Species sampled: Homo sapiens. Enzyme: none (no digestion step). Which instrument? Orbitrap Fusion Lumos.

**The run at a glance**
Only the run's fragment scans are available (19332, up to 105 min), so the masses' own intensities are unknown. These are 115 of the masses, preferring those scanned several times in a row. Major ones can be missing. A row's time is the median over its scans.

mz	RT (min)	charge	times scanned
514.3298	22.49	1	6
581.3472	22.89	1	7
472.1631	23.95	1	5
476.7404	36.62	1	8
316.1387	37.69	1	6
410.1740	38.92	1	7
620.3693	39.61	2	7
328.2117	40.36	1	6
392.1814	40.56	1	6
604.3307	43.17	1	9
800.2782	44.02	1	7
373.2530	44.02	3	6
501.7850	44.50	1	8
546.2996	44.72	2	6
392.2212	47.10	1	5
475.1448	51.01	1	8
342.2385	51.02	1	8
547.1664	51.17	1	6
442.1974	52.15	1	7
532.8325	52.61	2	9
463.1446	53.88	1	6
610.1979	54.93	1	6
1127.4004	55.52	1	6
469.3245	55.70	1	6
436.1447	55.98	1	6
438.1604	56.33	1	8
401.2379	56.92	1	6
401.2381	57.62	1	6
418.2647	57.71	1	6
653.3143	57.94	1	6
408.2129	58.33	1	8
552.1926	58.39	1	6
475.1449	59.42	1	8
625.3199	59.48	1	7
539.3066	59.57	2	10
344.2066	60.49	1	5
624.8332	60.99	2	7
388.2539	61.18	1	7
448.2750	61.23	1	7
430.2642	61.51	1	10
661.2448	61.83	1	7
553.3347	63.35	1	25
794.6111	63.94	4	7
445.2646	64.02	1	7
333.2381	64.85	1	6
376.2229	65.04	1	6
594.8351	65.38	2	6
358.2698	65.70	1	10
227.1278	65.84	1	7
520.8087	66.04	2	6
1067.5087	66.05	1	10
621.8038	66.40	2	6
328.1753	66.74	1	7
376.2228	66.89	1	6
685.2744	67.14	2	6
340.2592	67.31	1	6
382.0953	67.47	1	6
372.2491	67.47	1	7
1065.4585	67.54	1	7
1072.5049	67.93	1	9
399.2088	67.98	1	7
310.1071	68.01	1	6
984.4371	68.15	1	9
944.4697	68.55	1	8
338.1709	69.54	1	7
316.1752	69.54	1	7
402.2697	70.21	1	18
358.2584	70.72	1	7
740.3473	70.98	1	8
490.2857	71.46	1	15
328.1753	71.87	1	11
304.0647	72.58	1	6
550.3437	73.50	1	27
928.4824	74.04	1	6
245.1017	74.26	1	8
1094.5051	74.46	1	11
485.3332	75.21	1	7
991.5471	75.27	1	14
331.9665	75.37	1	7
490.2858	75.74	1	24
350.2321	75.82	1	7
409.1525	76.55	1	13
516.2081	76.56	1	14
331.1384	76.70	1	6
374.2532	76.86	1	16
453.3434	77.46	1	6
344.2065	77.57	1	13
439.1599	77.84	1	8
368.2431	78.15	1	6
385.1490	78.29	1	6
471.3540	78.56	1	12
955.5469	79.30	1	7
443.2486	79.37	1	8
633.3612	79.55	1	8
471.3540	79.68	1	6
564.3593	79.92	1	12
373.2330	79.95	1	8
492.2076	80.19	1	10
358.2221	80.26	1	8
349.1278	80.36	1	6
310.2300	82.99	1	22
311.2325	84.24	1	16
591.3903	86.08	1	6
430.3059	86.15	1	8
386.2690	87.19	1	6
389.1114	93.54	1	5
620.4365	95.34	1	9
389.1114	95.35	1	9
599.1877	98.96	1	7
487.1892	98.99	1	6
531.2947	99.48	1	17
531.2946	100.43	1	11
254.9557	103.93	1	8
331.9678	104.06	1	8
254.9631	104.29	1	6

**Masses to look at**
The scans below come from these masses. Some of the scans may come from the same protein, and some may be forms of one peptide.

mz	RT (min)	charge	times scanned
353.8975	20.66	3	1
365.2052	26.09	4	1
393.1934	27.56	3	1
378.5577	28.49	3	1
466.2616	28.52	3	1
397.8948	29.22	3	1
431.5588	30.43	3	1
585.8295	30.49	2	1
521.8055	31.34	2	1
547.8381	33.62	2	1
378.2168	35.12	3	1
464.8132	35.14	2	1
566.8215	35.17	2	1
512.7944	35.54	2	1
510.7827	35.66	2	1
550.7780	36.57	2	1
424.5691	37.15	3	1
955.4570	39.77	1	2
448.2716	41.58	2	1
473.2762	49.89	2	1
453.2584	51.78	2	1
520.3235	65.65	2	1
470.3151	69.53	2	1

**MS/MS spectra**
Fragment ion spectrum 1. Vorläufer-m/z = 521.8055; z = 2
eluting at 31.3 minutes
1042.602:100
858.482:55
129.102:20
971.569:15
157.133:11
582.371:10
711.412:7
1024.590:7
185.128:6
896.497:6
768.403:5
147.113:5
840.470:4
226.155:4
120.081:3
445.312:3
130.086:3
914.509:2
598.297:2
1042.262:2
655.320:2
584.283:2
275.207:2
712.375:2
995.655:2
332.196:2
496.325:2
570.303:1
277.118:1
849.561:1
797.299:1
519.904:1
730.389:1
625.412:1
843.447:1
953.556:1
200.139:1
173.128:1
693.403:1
Possible peptides:
#1 ALFEHGLKK	very high
Fragment annotation:
120.081 immonium F
129.102 y1-H2O
130.086 y1-NH3
147.113 y1
157.133 a2
185.128 b2
275.207 y2
277.118 int(FE)
332.196 b3
445.312 y4
570.303 a5
582.371 y5
598.297 b5
655.320 b6
693.403 y6-H2O
711.412 y6
768.403 b7
840.470 y7-H2O
858.482 y7
896.497 b8
953.556 y8-H2O
971.569 y8
1042.602 p

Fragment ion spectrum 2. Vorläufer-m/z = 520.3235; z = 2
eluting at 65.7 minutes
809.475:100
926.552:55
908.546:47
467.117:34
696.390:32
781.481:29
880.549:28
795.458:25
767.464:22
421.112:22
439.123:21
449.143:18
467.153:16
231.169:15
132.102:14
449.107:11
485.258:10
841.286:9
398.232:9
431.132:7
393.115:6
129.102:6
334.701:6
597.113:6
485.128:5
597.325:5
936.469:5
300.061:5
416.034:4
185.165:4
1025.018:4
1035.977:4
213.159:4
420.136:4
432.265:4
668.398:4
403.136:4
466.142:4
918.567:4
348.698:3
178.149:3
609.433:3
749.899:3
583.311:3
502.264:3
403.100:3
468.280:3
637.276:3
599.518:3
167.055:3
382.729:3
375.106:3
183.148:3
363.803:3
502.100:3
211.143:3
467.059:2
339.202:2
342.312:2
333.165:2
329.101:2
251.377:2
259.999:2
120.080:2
Possible peptides:
#1 LPEKEVLVL	very high
Fragment annotation:
132.102 y1
183.148 a2
211.143 b2
213.159 y2-H2O
231.169 y2
348.698 b6^2
468.280 b4
583.311 int(PEKEV)
597.325 b5
668.398 a6
696.390 b6
781.481 a7
809.475 b7
880.549 a8
908.546 b8
926.552 y8

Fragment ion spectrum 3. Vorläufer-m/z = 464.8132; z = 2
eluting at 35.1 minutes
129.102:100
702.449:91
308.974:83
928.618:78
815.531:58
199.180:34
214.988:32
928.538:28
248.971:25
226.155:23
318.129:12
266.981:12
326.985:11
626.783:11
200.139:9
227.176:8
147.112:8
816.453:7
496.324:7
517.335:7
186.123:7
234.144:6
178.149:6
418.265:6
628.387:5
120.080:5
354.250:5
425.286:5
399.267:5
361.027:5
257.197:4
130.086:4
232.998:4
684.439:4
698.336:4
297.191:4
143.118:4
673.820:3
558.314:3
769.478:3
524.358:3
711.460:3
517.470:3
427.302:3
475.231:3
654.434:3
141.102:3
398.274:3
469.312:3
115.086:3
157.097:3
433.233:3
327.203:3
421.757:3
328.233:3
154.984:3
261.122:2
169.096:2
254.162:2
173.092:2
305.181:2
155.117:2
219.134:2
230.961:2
Possible peptides:
#1 LLGKVIASK	very high
Fragment annotation:
129.102 y1-H2O
130.086 y1-NH3
147.112 y1
199.180 a2
227.176 b2
234.144 y2
305.181 y3
398.274 int(LGKV)
399.267 y8-H2O^2
418.265 y4
517.335 y5
684.439 y7-H2O
702.449 y7
815.531 y8
928.618 p

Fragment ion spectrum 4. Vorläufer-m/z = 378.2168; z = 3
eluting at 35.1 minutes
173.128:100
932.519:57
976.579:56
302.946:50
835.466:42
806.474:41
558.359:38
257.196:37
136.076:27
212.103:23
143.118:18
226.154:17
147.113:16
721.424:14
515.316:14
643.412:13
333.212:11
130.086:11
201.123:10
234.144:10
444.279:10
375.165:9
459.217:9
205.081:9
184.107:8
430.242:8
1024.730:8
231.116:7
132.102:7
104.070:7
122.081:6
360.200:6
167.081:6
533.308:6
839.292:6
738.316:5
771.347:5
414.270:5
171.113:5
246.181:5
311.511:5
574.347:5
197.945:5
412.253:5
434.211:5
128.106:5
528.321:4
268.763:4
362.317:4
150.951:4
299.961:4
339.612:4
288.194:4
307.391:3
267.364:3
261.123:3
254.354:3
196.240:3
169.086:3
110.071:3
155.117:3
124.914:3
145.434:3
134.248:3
Possible peptides:
#1 SLPNYPKSVK	very high
Fragment annotation:
130.086 y1-NH3
136.076 immonium Y
147.113 y1
173.128 a2
184.107 int(PN-CO)
201.123 b2
212.103 int(PN)
226.154 int(PK)
246.181 y2
261.123 int(YP)
311.511 y8^3
333.212 y3
375.165 int(PNY)
412.253 int(PKSV)
444.279 y4-NH3
558.359 y5
721.424 y6
835.466 y7
932.519 y8

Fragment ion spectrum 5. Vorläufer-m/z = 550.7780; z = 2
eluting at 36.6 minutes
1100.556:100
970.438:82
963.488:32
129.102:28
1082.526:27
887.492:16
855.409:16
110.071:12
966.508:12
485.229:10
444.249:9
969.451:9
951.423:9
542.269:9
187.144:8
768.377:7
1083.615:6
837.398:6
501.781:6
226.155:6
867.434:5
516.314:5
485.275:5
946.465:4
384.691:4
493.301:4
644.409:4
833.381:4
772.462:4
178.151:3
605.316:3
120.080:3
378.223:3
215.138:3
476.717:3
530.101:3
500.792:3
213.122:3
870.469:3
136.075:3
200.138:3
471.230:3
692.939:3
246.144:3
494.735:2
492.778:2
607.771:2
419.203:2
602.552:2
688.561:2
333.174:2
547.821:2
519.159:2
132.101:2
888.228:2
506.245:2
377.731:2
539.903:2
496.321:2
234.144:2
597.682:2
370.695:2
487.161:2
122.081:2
Possible peptides:
#1 HPRDVYSNL	very high
Fragment annotation:
110.071 immonium H
132.101 y1
136.075 immonium Y
246.144 y2
333.174 y3
384.691 b6^2
419.203 b7-H2O^2
476.717 b8-NH3^2
485.229 b8^2
506.245 b4
542.269 p-NH3^2
605.316 b5
768.377 b6
837.398 b7-H2O
855.409 b7
946.465 y8-NH3
963.488 y8
969.451 b8

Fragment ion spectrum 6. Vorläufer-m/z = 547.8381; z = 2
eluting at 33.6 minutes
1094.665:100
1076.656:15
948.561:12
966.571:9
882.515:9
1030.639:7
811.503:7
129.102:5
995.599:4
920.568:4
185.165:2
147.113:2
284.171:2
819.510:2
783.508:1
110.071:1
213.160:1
Possible peptides:
#1 VLSERLLHK	very high
Fragment annotation:
110.071 immonium H
129.102 y1-H2O
147.113 y1
185.165 a2
213.160 b2
284.171 y2
783.508 a7
811.503 b7
882.515 y7
920.568 a8
948.561 b8
995.599 y8
1094.665 p

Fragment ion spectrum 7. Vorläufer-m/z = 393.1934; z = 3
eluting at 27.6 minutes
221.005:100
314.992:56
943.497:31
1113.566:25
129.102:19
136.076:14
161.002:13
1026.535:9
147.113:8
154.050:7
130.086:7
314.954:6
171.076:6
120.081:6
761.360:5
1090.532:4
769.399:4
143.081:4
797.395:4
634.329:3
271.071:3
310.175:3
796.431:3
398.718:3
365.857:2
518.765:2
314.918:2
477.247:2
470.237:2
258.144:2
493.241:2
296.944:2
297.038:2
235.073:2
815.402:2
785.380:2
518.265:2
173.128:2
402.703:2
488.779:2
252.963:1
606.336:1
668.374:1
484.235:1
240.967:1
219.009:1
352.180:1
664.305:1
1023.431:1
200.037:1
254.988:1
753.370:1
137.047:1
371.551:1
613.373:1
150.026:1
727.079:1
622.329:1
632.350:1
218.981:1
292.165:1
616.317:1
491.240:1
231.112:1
Possible peptides:
#1 SM(ox)FQRTTYK	very high
Fragment annotation:
120.081 immonium F
129.102 y1-H2O
130.086 y1-NH3
136.076 immonium Y
147.113 y1
171.076 b2-CH4SO
235.073 b2
292.165 y2-H2O
310.175 y2
398.718 y6^2
668.374 y5
796.431 y6
943.497 y7
1026.535 y8-CH4SO
1090.532 y8

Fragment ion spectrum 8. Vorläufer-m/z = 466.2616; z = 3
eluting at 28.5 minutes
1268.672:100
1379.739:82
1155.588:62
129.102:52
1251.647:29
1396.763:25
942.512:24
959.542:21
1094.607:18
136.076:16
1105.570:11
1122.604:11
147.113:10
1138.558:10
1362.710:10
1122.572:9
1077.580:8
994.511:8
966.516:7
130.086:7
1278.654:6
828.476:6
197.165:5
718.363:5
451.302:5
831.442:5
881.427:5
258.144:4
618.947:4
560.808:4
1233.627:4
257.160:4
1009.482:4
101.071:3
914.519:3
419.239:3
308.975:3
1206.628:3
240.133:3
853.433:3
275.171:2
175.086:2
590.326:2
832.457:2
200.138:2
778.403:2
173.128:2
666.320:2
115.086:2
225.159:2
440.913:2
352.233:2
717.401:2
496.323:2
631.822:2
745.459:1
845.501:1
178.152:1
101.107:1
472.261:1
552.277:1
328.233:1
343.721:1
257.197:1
Possible peptides:
#1 KIYRGINNYQK	very high
Fragment annotation:
101.071 immonium Q
101.107 a1
129.102 y1-H2O
130.086 y1-NH3
136.076 immonium Y
147.113 y1
225.159 b2-NH3
257.160 y2-H2O
258.144 y2-NH3
275.171 y2
552.277 y4
666.320 y5
828.476 b7-NH3
845.501 b7
942.512 b8-NH3
959.542 b8
1094.607 a9
1105.570 b9-NH3
1122.604 b9
1138.558 y9-NH3
1155.588 y9
1233.627 b10-NH3
1251.647 y10-NH3
1268.672 y10
1396.763 p

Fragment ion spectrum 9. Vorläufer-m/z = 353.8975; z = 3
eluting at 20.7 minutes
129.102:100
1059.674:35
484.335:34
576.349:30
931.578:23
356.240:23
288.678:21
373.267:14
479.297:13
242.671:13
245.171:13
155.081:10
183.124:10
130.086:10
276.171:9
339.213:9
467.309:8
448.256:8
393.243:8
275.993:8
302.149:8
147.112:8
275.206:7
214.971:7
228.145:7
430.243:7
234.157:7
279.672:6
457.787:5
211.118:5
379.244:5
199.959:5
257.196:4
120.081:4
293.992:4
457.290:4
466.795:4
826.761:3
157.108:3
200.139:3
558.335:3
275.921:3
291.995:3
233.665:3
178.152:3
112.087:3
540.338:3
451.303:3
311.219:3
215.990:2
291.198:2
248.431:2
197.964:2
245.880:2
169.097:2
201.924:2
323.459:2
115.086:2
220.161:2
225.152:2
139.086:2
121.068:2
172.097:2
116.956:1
Possible peptides:
#1 RAKKPGFKK	very high
Fragment annotation:
112.087 immonium R-NH3
120.081 immonium F
129.102 y1-H2O
130.086 y1-NH3
147.112 y1
211.118 b2-NH3
228.145 b2
233.665 b4-H2O^2
234.157 b4-NH3^2
242.671 b4^2
257.196 y2-H2O
275.206 y2
288.678 y5^2
291.198 b5^2
302.149 int(PGF)
339.213 b3-NH3
356.240 b3
393.243 b7^2
430.243 int(KPGF)
457.290 b8^2
467.309 b4-NH3
479.297 y4
484.335 b4
576.349 y5
1059.674 p

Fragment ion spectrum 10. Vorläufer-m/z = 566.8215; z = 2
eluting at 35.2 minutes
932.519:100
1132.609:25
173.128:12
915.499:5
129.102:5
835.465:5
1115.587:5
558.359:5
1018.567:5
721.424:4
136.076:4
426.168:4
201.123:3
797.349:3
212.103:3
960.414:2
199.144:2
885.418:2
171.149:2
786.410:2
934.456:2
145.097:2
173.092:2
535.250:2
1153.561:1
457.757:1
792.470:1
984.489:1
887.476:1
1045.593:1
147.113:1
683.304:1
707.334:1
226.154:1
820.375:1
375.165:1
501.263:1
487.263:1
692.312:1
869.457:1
The same neutral mass as scan 4, in a different charge state and at about the same time. Shared peaks include scan 4's b2, y1, y5, y6, y7 and y8.
Possible peptides:
#1 SLPNYPKSVK	very high
Fragment annotation:
129.102 y1-H2O
136.076 immonium Y
147.113 y1
173.128 a2
201.123 b2
212.103 int(PN)
226.154 int(PK)
375.165 int(PNY)
457.757 y8-H2O^2
558.359 y5
721.424 y6
835.465 y7
869.457 b8-H2O
915.499 y8-NH3
932.519 y8
1045.593 y9

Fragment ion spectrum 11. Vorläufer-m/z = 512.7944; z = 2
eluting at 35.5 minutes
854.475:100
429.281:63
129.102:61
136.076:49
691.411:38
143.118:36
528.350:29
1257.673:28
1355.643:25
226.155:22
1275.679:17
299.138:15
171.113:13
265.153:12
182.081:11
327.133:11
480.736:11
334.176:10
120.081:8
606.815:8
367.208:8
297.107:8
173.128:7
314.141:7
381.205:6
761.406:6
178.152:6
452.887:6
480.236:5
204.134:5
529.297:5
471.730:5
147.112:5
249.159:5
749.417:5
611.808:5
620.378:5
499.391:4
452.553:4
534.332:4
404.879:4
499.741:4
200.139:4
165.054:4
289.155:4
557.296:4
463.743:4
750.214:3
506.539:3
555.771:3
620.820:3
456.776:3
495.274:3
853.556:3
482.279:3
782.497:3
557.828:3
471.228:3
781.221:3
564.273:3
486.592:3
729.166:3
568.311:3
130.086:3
Possible peptides:
#1 GIYYVPKGK	very high
Fragment annotation:
129.102 y1-H2O
130.086 y1-NH3
136.076 immonium Y
143.118 a2
147.112 y1
171.113 b2
204.134 y2
226.155 int(PK)
299.138 int(YY-CO)
327.133 int(YY)
334.176 b3
429.281 y4
528.350 y5
691.411 y6
854.475 y7

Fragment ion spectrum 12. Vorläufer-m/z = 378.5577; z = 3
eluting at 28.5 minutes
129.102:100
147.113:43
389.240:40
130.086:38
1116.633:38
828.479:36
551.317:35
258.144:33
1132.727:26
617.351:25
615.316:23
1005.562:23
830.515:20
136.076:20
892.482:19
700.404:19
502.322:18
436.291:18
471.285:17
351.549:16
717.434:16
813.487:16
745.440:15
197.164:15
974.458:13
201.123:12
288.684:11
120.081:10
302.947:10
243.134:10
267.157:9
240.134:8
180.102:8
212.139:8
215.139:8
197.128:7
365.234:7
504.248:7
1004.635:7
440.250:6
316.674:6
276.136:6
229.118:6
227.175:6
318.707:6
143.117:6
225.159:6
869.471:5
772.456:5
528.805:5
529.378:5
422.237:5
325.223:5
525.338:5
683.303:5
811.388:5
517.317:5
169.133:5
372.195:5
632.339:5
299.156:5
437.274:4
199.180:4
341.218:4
Possible peptides:
#1 KIM(ox)KDILEK	very high
Fragment annotation:
129.102 y1-H2O
130.086 y1-NH3
147.113 y1
225.159 b2-NH3
258.144 y2-H2O
316.674 b5^2
325.223 b3-CH4SO
372.195 b3-NH3
389.240 y3
502.322 y4
504.248 int(IM(ox)KD)
517.317 b4
615.316 b5-NH3
617.351 y5
632.339 b5
828.479 y7-CH4SO
892.482 y7
1005.562 y8

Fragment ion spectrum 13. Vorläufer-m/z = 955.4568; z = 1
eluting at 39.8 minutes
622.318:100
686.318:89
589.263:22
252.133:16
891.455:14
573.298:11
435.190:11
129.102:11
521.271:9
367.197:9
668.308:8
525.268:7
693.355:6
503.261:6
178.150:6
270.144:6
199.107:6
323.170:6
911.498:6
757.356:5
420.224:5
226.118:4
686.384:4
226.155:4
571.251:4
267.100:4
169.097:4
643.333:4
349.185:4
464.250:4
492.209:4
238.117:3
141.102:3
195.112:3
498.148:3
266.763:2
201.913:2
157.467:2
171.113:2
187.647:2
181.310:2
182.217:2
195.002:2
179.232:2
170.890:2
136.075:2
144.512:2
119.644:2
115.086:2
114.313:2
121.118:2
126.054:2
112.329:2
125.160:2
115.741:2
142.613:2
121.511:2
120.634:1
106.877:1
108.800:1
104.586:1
Possible peptides:
#1 TPAPPGPATM(ox)	very high
Fragment annotation:
141.102 int(PA-CO)
169.097 int(PA)
171.113 a2
195.112 int(PP)
199.107 b2
226.118 int(GPA)
252.133 int(PPG)
267.100 y2
270.144 b3
323.170 int(APPG)
349.185 int(PPGP)
367.197 b4
420.224 int(PAPPG)
435.190 y4
464.250 b5
492.209 y5
503.261 b6-H2O
521.271 b6
525.268 y6-CH4SO
571.251 y6-H2O
589.263 y6
622.318 y7-CH4SO
668.308 y7-H2O
686.318 y7
693.355 y8-CH4SO
757.356 y8
891.455 p-CH4SO

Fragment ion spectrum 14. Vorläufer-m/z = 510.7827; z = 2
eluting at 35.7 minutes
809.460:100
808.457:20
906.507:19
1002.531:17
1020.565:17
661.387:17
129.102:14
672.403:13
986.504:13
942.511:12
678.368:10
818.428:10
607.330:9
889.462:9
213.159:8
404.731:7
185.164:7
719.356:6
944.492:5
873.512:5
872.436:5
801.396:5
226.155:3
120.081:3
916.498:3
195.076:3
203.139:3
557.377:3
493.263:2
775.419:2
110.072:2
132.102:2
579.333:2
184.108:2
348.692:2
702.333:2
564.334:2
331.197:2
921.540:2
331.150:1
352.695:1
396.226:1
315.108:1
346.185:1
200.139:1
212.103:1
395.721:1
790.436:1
Possible peptides:
#1 NPHDRVVAL	very high
Fragment annotation:
110.072 immonium H
132.102 y1
184.108 a2
195.076 b2-NH3
203.139 y2
212.103 b2
331.150 b3-H2O
396.226 y7-H2O^2
557.377 y5
672.403 y6
702.333 b6-NH3
719.356 b6
790.436 a7
801.396 b7-NH3
809.460 y7
818.428 b7
872.436 b8-NH3
889.462 b8
906.507 y8
Probable second peptide in the scan: VLFPSTTKK (2+, m/z 510.81): b2 213.159, y5 564.334, y6 661.387, y7 808.457, y8 921.540

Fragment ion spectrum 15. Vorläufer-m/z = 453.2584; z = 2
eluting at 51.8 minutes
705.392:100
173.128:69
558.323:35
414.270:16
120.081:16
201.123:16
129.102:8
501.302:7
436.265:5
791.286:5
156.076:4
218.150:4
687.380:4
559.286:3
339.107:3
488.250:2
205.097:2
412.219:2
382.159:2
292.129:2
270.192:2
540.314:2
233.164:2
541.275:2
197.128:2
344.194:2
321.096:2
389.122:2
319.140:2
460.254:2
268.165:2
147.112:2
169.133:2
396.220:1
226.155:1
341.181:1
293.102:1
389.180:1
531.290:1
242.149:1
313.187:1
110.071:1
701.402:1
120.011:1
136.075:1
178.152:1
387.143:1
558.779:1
Possible peptides:
#1 SLFGSPVAK	very high
Fragment annotation:
120.081 immonium F
129.102 y1-H2O
147.112 y1
169.133 int(PV-CO)
173.128 a2
197.128 int(PV)
201.123 b2
205.097 int(FG)
218.150 y2
242.149 y5-H2O^2
268.165 int(PVA)
292.129 int(FGS)
341.181 int(GSPV)
344.194 y7-H2O^2
389.180 int(FGSP)
414.270 y4
501.302 y5
540.314 y6-H2O
558.323 y6
687.380 y7-H2O
705.392 y7

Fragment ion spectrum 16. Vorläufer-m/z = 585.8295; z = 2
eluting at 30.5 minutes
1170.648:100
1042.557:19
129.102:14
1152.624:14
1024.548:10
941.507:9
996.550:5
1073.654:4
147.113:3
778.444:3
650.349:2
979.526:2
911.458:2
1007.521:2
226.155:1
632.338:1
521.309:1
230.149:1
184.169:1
Possible peptides:
#1 KTYKENFLK	very high
Fragment annotation:
129.102 y1-H2O
147.113 y1
230.149 b2
521.309 b4
632.338 b5-H2O
650.349 b5
778.444 y6
911.458 b7
941.507 y7
996.550 a8
1007.521 b8-NH3
1024.548 b8
1042.557 y8
1170.648 p

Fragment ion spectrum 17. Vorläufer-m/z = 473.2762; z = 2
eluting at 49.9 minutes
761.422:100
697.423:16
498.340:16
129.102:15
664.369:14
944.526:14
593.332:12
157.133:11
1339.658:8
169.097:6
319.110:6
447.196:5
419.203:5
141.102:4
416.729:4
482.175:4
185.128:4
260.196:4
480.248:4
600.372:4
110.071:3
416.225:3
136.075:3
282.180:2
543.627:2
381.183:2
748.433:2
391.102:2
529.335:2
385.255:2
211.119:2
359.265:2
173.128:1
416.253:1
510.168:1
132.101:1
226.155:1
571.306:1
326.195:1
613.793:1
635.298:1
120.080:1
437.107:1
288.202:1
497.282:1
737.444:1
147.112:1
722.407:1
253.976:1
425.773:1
Possible peptides:
#1 ALPALVM(ox)SK	very high
Fragment annotation:
129.102 y1-H2O
141.102 int(PA-CO)
147.112 y1
157.133 a2
169.097 int(PA)
185.128 b2
282.180 b3
381.183 y3
416.253 y4-CH4SO
480.248 y4
529.335 y5-CH4SO
593.332 y5
600.372 y6-CH4SO
664.369 y6
697.423 y7-CH4SO
761.422 y7

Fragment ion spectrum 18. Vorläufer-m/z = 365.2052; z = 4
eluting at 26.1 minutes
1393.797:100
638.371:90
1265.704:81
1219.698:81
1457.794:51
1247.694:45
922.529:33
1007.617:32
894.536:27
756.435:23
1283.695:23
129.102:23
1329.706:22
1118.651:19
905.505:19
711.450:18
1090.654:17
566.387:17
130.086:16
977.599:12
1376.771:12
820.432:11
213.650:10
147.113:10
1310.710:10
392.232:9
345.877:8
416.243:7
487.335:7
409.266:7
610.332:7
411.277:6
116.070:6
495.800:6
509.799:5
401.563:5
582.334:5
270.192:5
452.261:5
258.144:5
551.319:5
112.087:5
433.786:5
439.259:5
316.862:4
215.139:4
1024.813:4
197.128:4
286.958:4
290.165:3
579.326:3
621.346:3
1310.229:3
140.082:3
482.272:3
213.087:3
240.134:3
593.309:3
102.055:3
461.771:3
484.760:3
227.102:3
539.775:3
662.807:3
Possible peptides:
#1 RLRPDQRLM(ox)EK	very high
Fragment annotation:
102.055 immonium E
112.087 immonium R-NH3
129.102 y1-H2O
130.086 y1-NH3
147.113 y1
213.650 b3^2
258.144 y2-H2O
270.192 b2
345.877 b8^3
409.266 b3-NH3
461.771 b7^2
482.272 int(LRPD)
509.799 b8-NH3^2
610.332 int(PDQRL)
621.346 b5-NH3
638.371 b5
756.435 y6-CH4SO
820.432 y6
894.536 a7
905.505 b7-NH3
922.529 b7
1118.651 b9-CH4SO
1247.694 b10-CH4SO
1283.695 y10-H2O
1457.794 p

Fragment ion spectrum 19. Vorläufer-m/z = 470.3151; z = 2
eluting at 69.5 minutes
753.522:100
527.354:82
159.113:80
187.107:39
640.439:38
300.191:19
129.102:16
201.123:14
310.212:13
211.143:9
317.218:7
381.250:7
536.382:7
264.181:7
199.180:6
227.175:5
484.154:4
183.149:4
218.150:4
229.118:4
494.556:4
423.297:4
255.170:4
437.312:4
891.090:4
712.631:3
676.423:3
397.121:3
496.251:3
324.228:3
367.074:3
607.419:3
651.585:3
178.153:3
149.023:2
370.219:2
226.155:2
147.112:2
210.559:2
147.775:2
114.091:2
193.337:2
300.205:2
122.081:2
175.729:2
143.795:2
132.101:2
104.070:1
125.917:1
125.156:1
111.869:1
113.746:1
Possible peptides:
#1 SVLLPLVAK	very high
Fragment annotation:
129.102 y1-H2O
147.112 y1
159.113 a2
183.149 int(LP-CO)
187.107 b2
199.180 int(LL-CO)
201.123 y2-NH3
211.143 int(LP)
218.150 y2
227.175 int(LL)
264.181 y5^2
300.191 b3
310.212 int(PLV)
317.218 y3
324.228 int(LLP)
381.250 int(PLVA)
423.297 int(VLLP)
437.312 int(LLPL)
527.354 y5
640.439 y6
753.522 y7

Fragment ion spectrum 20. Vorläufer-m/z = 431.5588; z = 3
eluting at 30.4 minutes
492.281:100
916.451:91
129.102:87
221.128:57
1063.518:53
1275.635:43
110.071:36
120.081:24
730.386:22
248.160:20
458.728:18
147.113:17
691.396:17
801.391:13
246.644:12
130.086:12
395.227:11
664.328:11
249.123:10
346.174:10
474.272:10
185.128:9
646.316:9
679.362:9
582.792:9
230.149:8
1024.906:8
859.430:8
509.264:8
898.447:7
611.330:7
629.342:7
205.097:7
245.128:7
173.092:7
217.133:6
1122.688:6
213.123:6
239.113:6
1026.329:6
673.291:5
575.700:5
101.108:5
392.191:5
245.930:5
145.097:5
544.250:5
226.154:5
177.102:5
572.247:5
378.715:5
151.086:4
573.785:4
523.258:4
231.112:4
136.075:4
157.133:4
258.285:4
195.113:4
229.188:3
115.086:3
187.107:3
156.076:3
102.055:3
Possible peptides:
#1 KTFGETHPFTK	very high
Fragment annotation:
101.108 a1
102.055 immonium E
110.071 immonium H
120.081 immonium F
129.102 y1-H2O
130.086 y1-NH3
147.113 y1
177.102 int(FG-CO)
205.097 int(FG)
213.123 b2-NH3
217.133 int(PF-CO)
221.128 int(TF-CO)
230.149 b2
231.112 int(TF-H2O)
239.113 int(TH)
245.128 int(PF)
246.644 y4^2
248.160 y2
249.123 int(TF)
346.174 int(PFT)
392.191 b7-H2O^2
395.227 y3
458.728 y8^2
474.272 y4-H2O
492.281 y4
523.258 b9^2
573.785 b10^2
582.792 y10^2
611.330 y5-H2O
629.342 y5
646.316 b6-H2O
664.328 b6
730.386 y6
801.391 b7
859.430 y7
898.447 b8
916.451 y8
1063.518 y9

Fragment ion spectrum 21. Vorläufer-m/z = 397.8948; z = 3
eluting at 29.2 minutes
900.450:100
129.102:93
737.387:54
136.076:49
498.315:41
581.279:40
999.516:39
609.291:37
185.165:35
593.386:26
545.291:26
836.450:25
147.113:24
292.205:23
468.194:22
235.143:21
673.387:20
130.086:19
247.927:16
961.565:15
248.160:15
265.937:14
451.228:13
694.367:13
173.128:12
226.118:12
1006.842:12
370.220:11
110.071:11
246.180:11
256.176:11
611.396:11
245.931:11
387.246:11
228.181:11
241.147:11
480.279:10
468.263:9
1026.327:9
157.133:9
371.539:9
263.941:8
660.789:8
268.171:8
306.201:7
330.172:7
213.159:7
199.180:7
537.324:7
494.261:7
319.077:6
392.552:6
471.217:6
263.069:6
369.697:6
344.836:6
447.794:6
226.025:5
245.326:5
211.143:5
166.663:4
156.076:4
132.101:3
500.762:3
Possible peptides: none found

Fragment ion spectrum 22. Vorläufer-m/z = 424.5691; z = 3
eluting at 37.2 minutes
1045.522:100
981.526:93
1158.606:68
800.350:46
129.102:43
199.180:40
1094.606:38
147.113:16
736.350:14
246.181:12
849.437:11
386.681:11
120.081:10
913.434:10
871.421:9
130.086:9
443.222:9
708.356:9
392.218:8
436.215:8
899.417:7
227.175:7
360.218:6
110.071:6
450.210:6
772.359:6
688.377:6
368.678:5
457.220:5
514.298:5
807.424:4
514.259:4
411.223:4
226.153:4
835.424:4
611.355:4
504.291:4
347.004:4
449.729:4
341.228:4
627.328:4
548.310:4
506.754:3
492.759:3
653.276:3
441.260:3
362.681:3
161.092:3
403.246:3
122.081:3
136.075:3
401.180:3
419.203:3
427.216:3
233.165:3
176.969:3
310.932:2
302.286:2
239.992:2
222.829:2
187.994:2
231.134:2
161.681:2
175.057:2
Possible peptides:
#1 LLFDRPM(ox)HVK	very high
Fragment annotation:
110.071 immonium H
120.081 immonium F
129.102 y1-H2O
130.086 y1-NH3
147.113 y1
199.180 a2
227.175 b2
246.181 y2
360.218 y6-CH4SO^2
392.218 y6^2
419.203 int(FDR)
449.729 y7^2
514.259 y8-H2O^2
627.328 y5
981.526 y8-CH4SO
1045.522 y8
1094.606 y9-CH4SO
1158.606 y9

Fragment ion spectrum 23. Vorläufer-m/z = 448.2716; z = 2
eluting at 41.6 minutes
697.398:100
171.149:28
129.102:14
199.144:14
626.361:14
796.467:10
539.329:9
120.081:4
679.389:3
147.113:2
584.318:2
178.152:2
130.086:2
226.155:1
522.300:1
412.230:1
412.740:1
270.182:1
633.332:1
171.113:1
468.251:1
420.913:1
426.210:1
Possible peptides:
#1 VVASPRGPL	very high
Fragment annotation:
171.113 int(VA)
171.149 a2
199.144 b2
270.182 b3
412.230 int(ASPR)
522.300 y5-NH3
539.329 y5
626.361 y6
679.389 y7-H2O
697.398 y7
796.467 y8

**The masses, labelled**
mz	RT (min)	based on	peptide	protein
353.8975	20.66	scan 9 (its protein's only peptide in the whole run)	RAKKPGFKK	NPM2 (rests on one peptide)
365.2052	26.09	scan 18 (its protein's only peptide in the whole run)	RLRPDQRLM(ox)EK	OSBP2 (rests on one peptide)
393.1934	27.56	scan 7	SM(ox)FQRTTYK	EIF3L
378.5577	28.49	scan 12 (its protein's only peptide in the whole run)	KIM(ox)KDILEK	HSP90AA1 (rests on one peptide)
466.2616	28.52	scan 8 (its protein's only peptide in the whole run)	KIYRGINNYQK	RNF113A (rests on one peptide)
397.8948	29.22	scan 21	unknown	-
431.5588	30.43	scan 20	KTFGETHPFTK	LTA4H
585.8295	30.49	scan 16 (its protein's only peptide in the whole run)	KTYKENFLK	USP39 (rests on one peptide)
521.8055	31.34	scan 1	ALFEHGLKK	SGSM3
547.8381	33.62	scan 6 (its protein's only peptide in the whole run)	VLSERLLHK	ISG20 (rests on one peptide)
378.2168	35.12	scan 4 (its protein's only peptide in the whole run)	SLPNYPKSVK	NSUN3 (rests on one peptide)
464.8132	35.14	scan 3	LLGKVIASK	DOCK2
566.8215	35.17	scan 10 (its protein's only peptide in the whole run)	SLPNYPKSVK	NSUN3 (rests on one peptide)
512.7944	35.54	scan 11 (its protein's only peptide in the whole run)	GIYYVPKGK	APBB1IP (or a close relative) (rests on one peptide)
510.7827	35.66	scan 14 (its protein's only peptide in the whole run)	NPHDRVVAL	HERC1 (rests on one peptide)
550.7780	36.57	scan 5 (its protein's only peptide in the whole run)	HPRDVYSNL	B4GALT3 (rests on one peptide)
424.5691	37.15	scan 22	LLFDRPM(ox)HVK	HNRNPM
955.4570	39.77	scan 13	TPAPPGPATM(ox)	NONO
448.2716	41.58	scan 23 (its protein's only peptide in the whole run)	VVASPRGPL	MRPS5 (rests on one peptide)
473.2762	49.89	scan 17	ALPALVM(ox)SK	RPL4
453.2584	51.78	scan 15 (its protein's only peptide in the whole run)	SLFGSPVAK	MRTFB (rests on one peptide)
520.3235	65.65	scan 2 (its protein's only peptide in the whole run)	LPEKEVLVL	PDCL (rests on one peptide)
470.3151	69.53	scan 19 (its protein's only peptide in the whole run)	SVLLPLVAK	NUDT7 (rests on one peptide)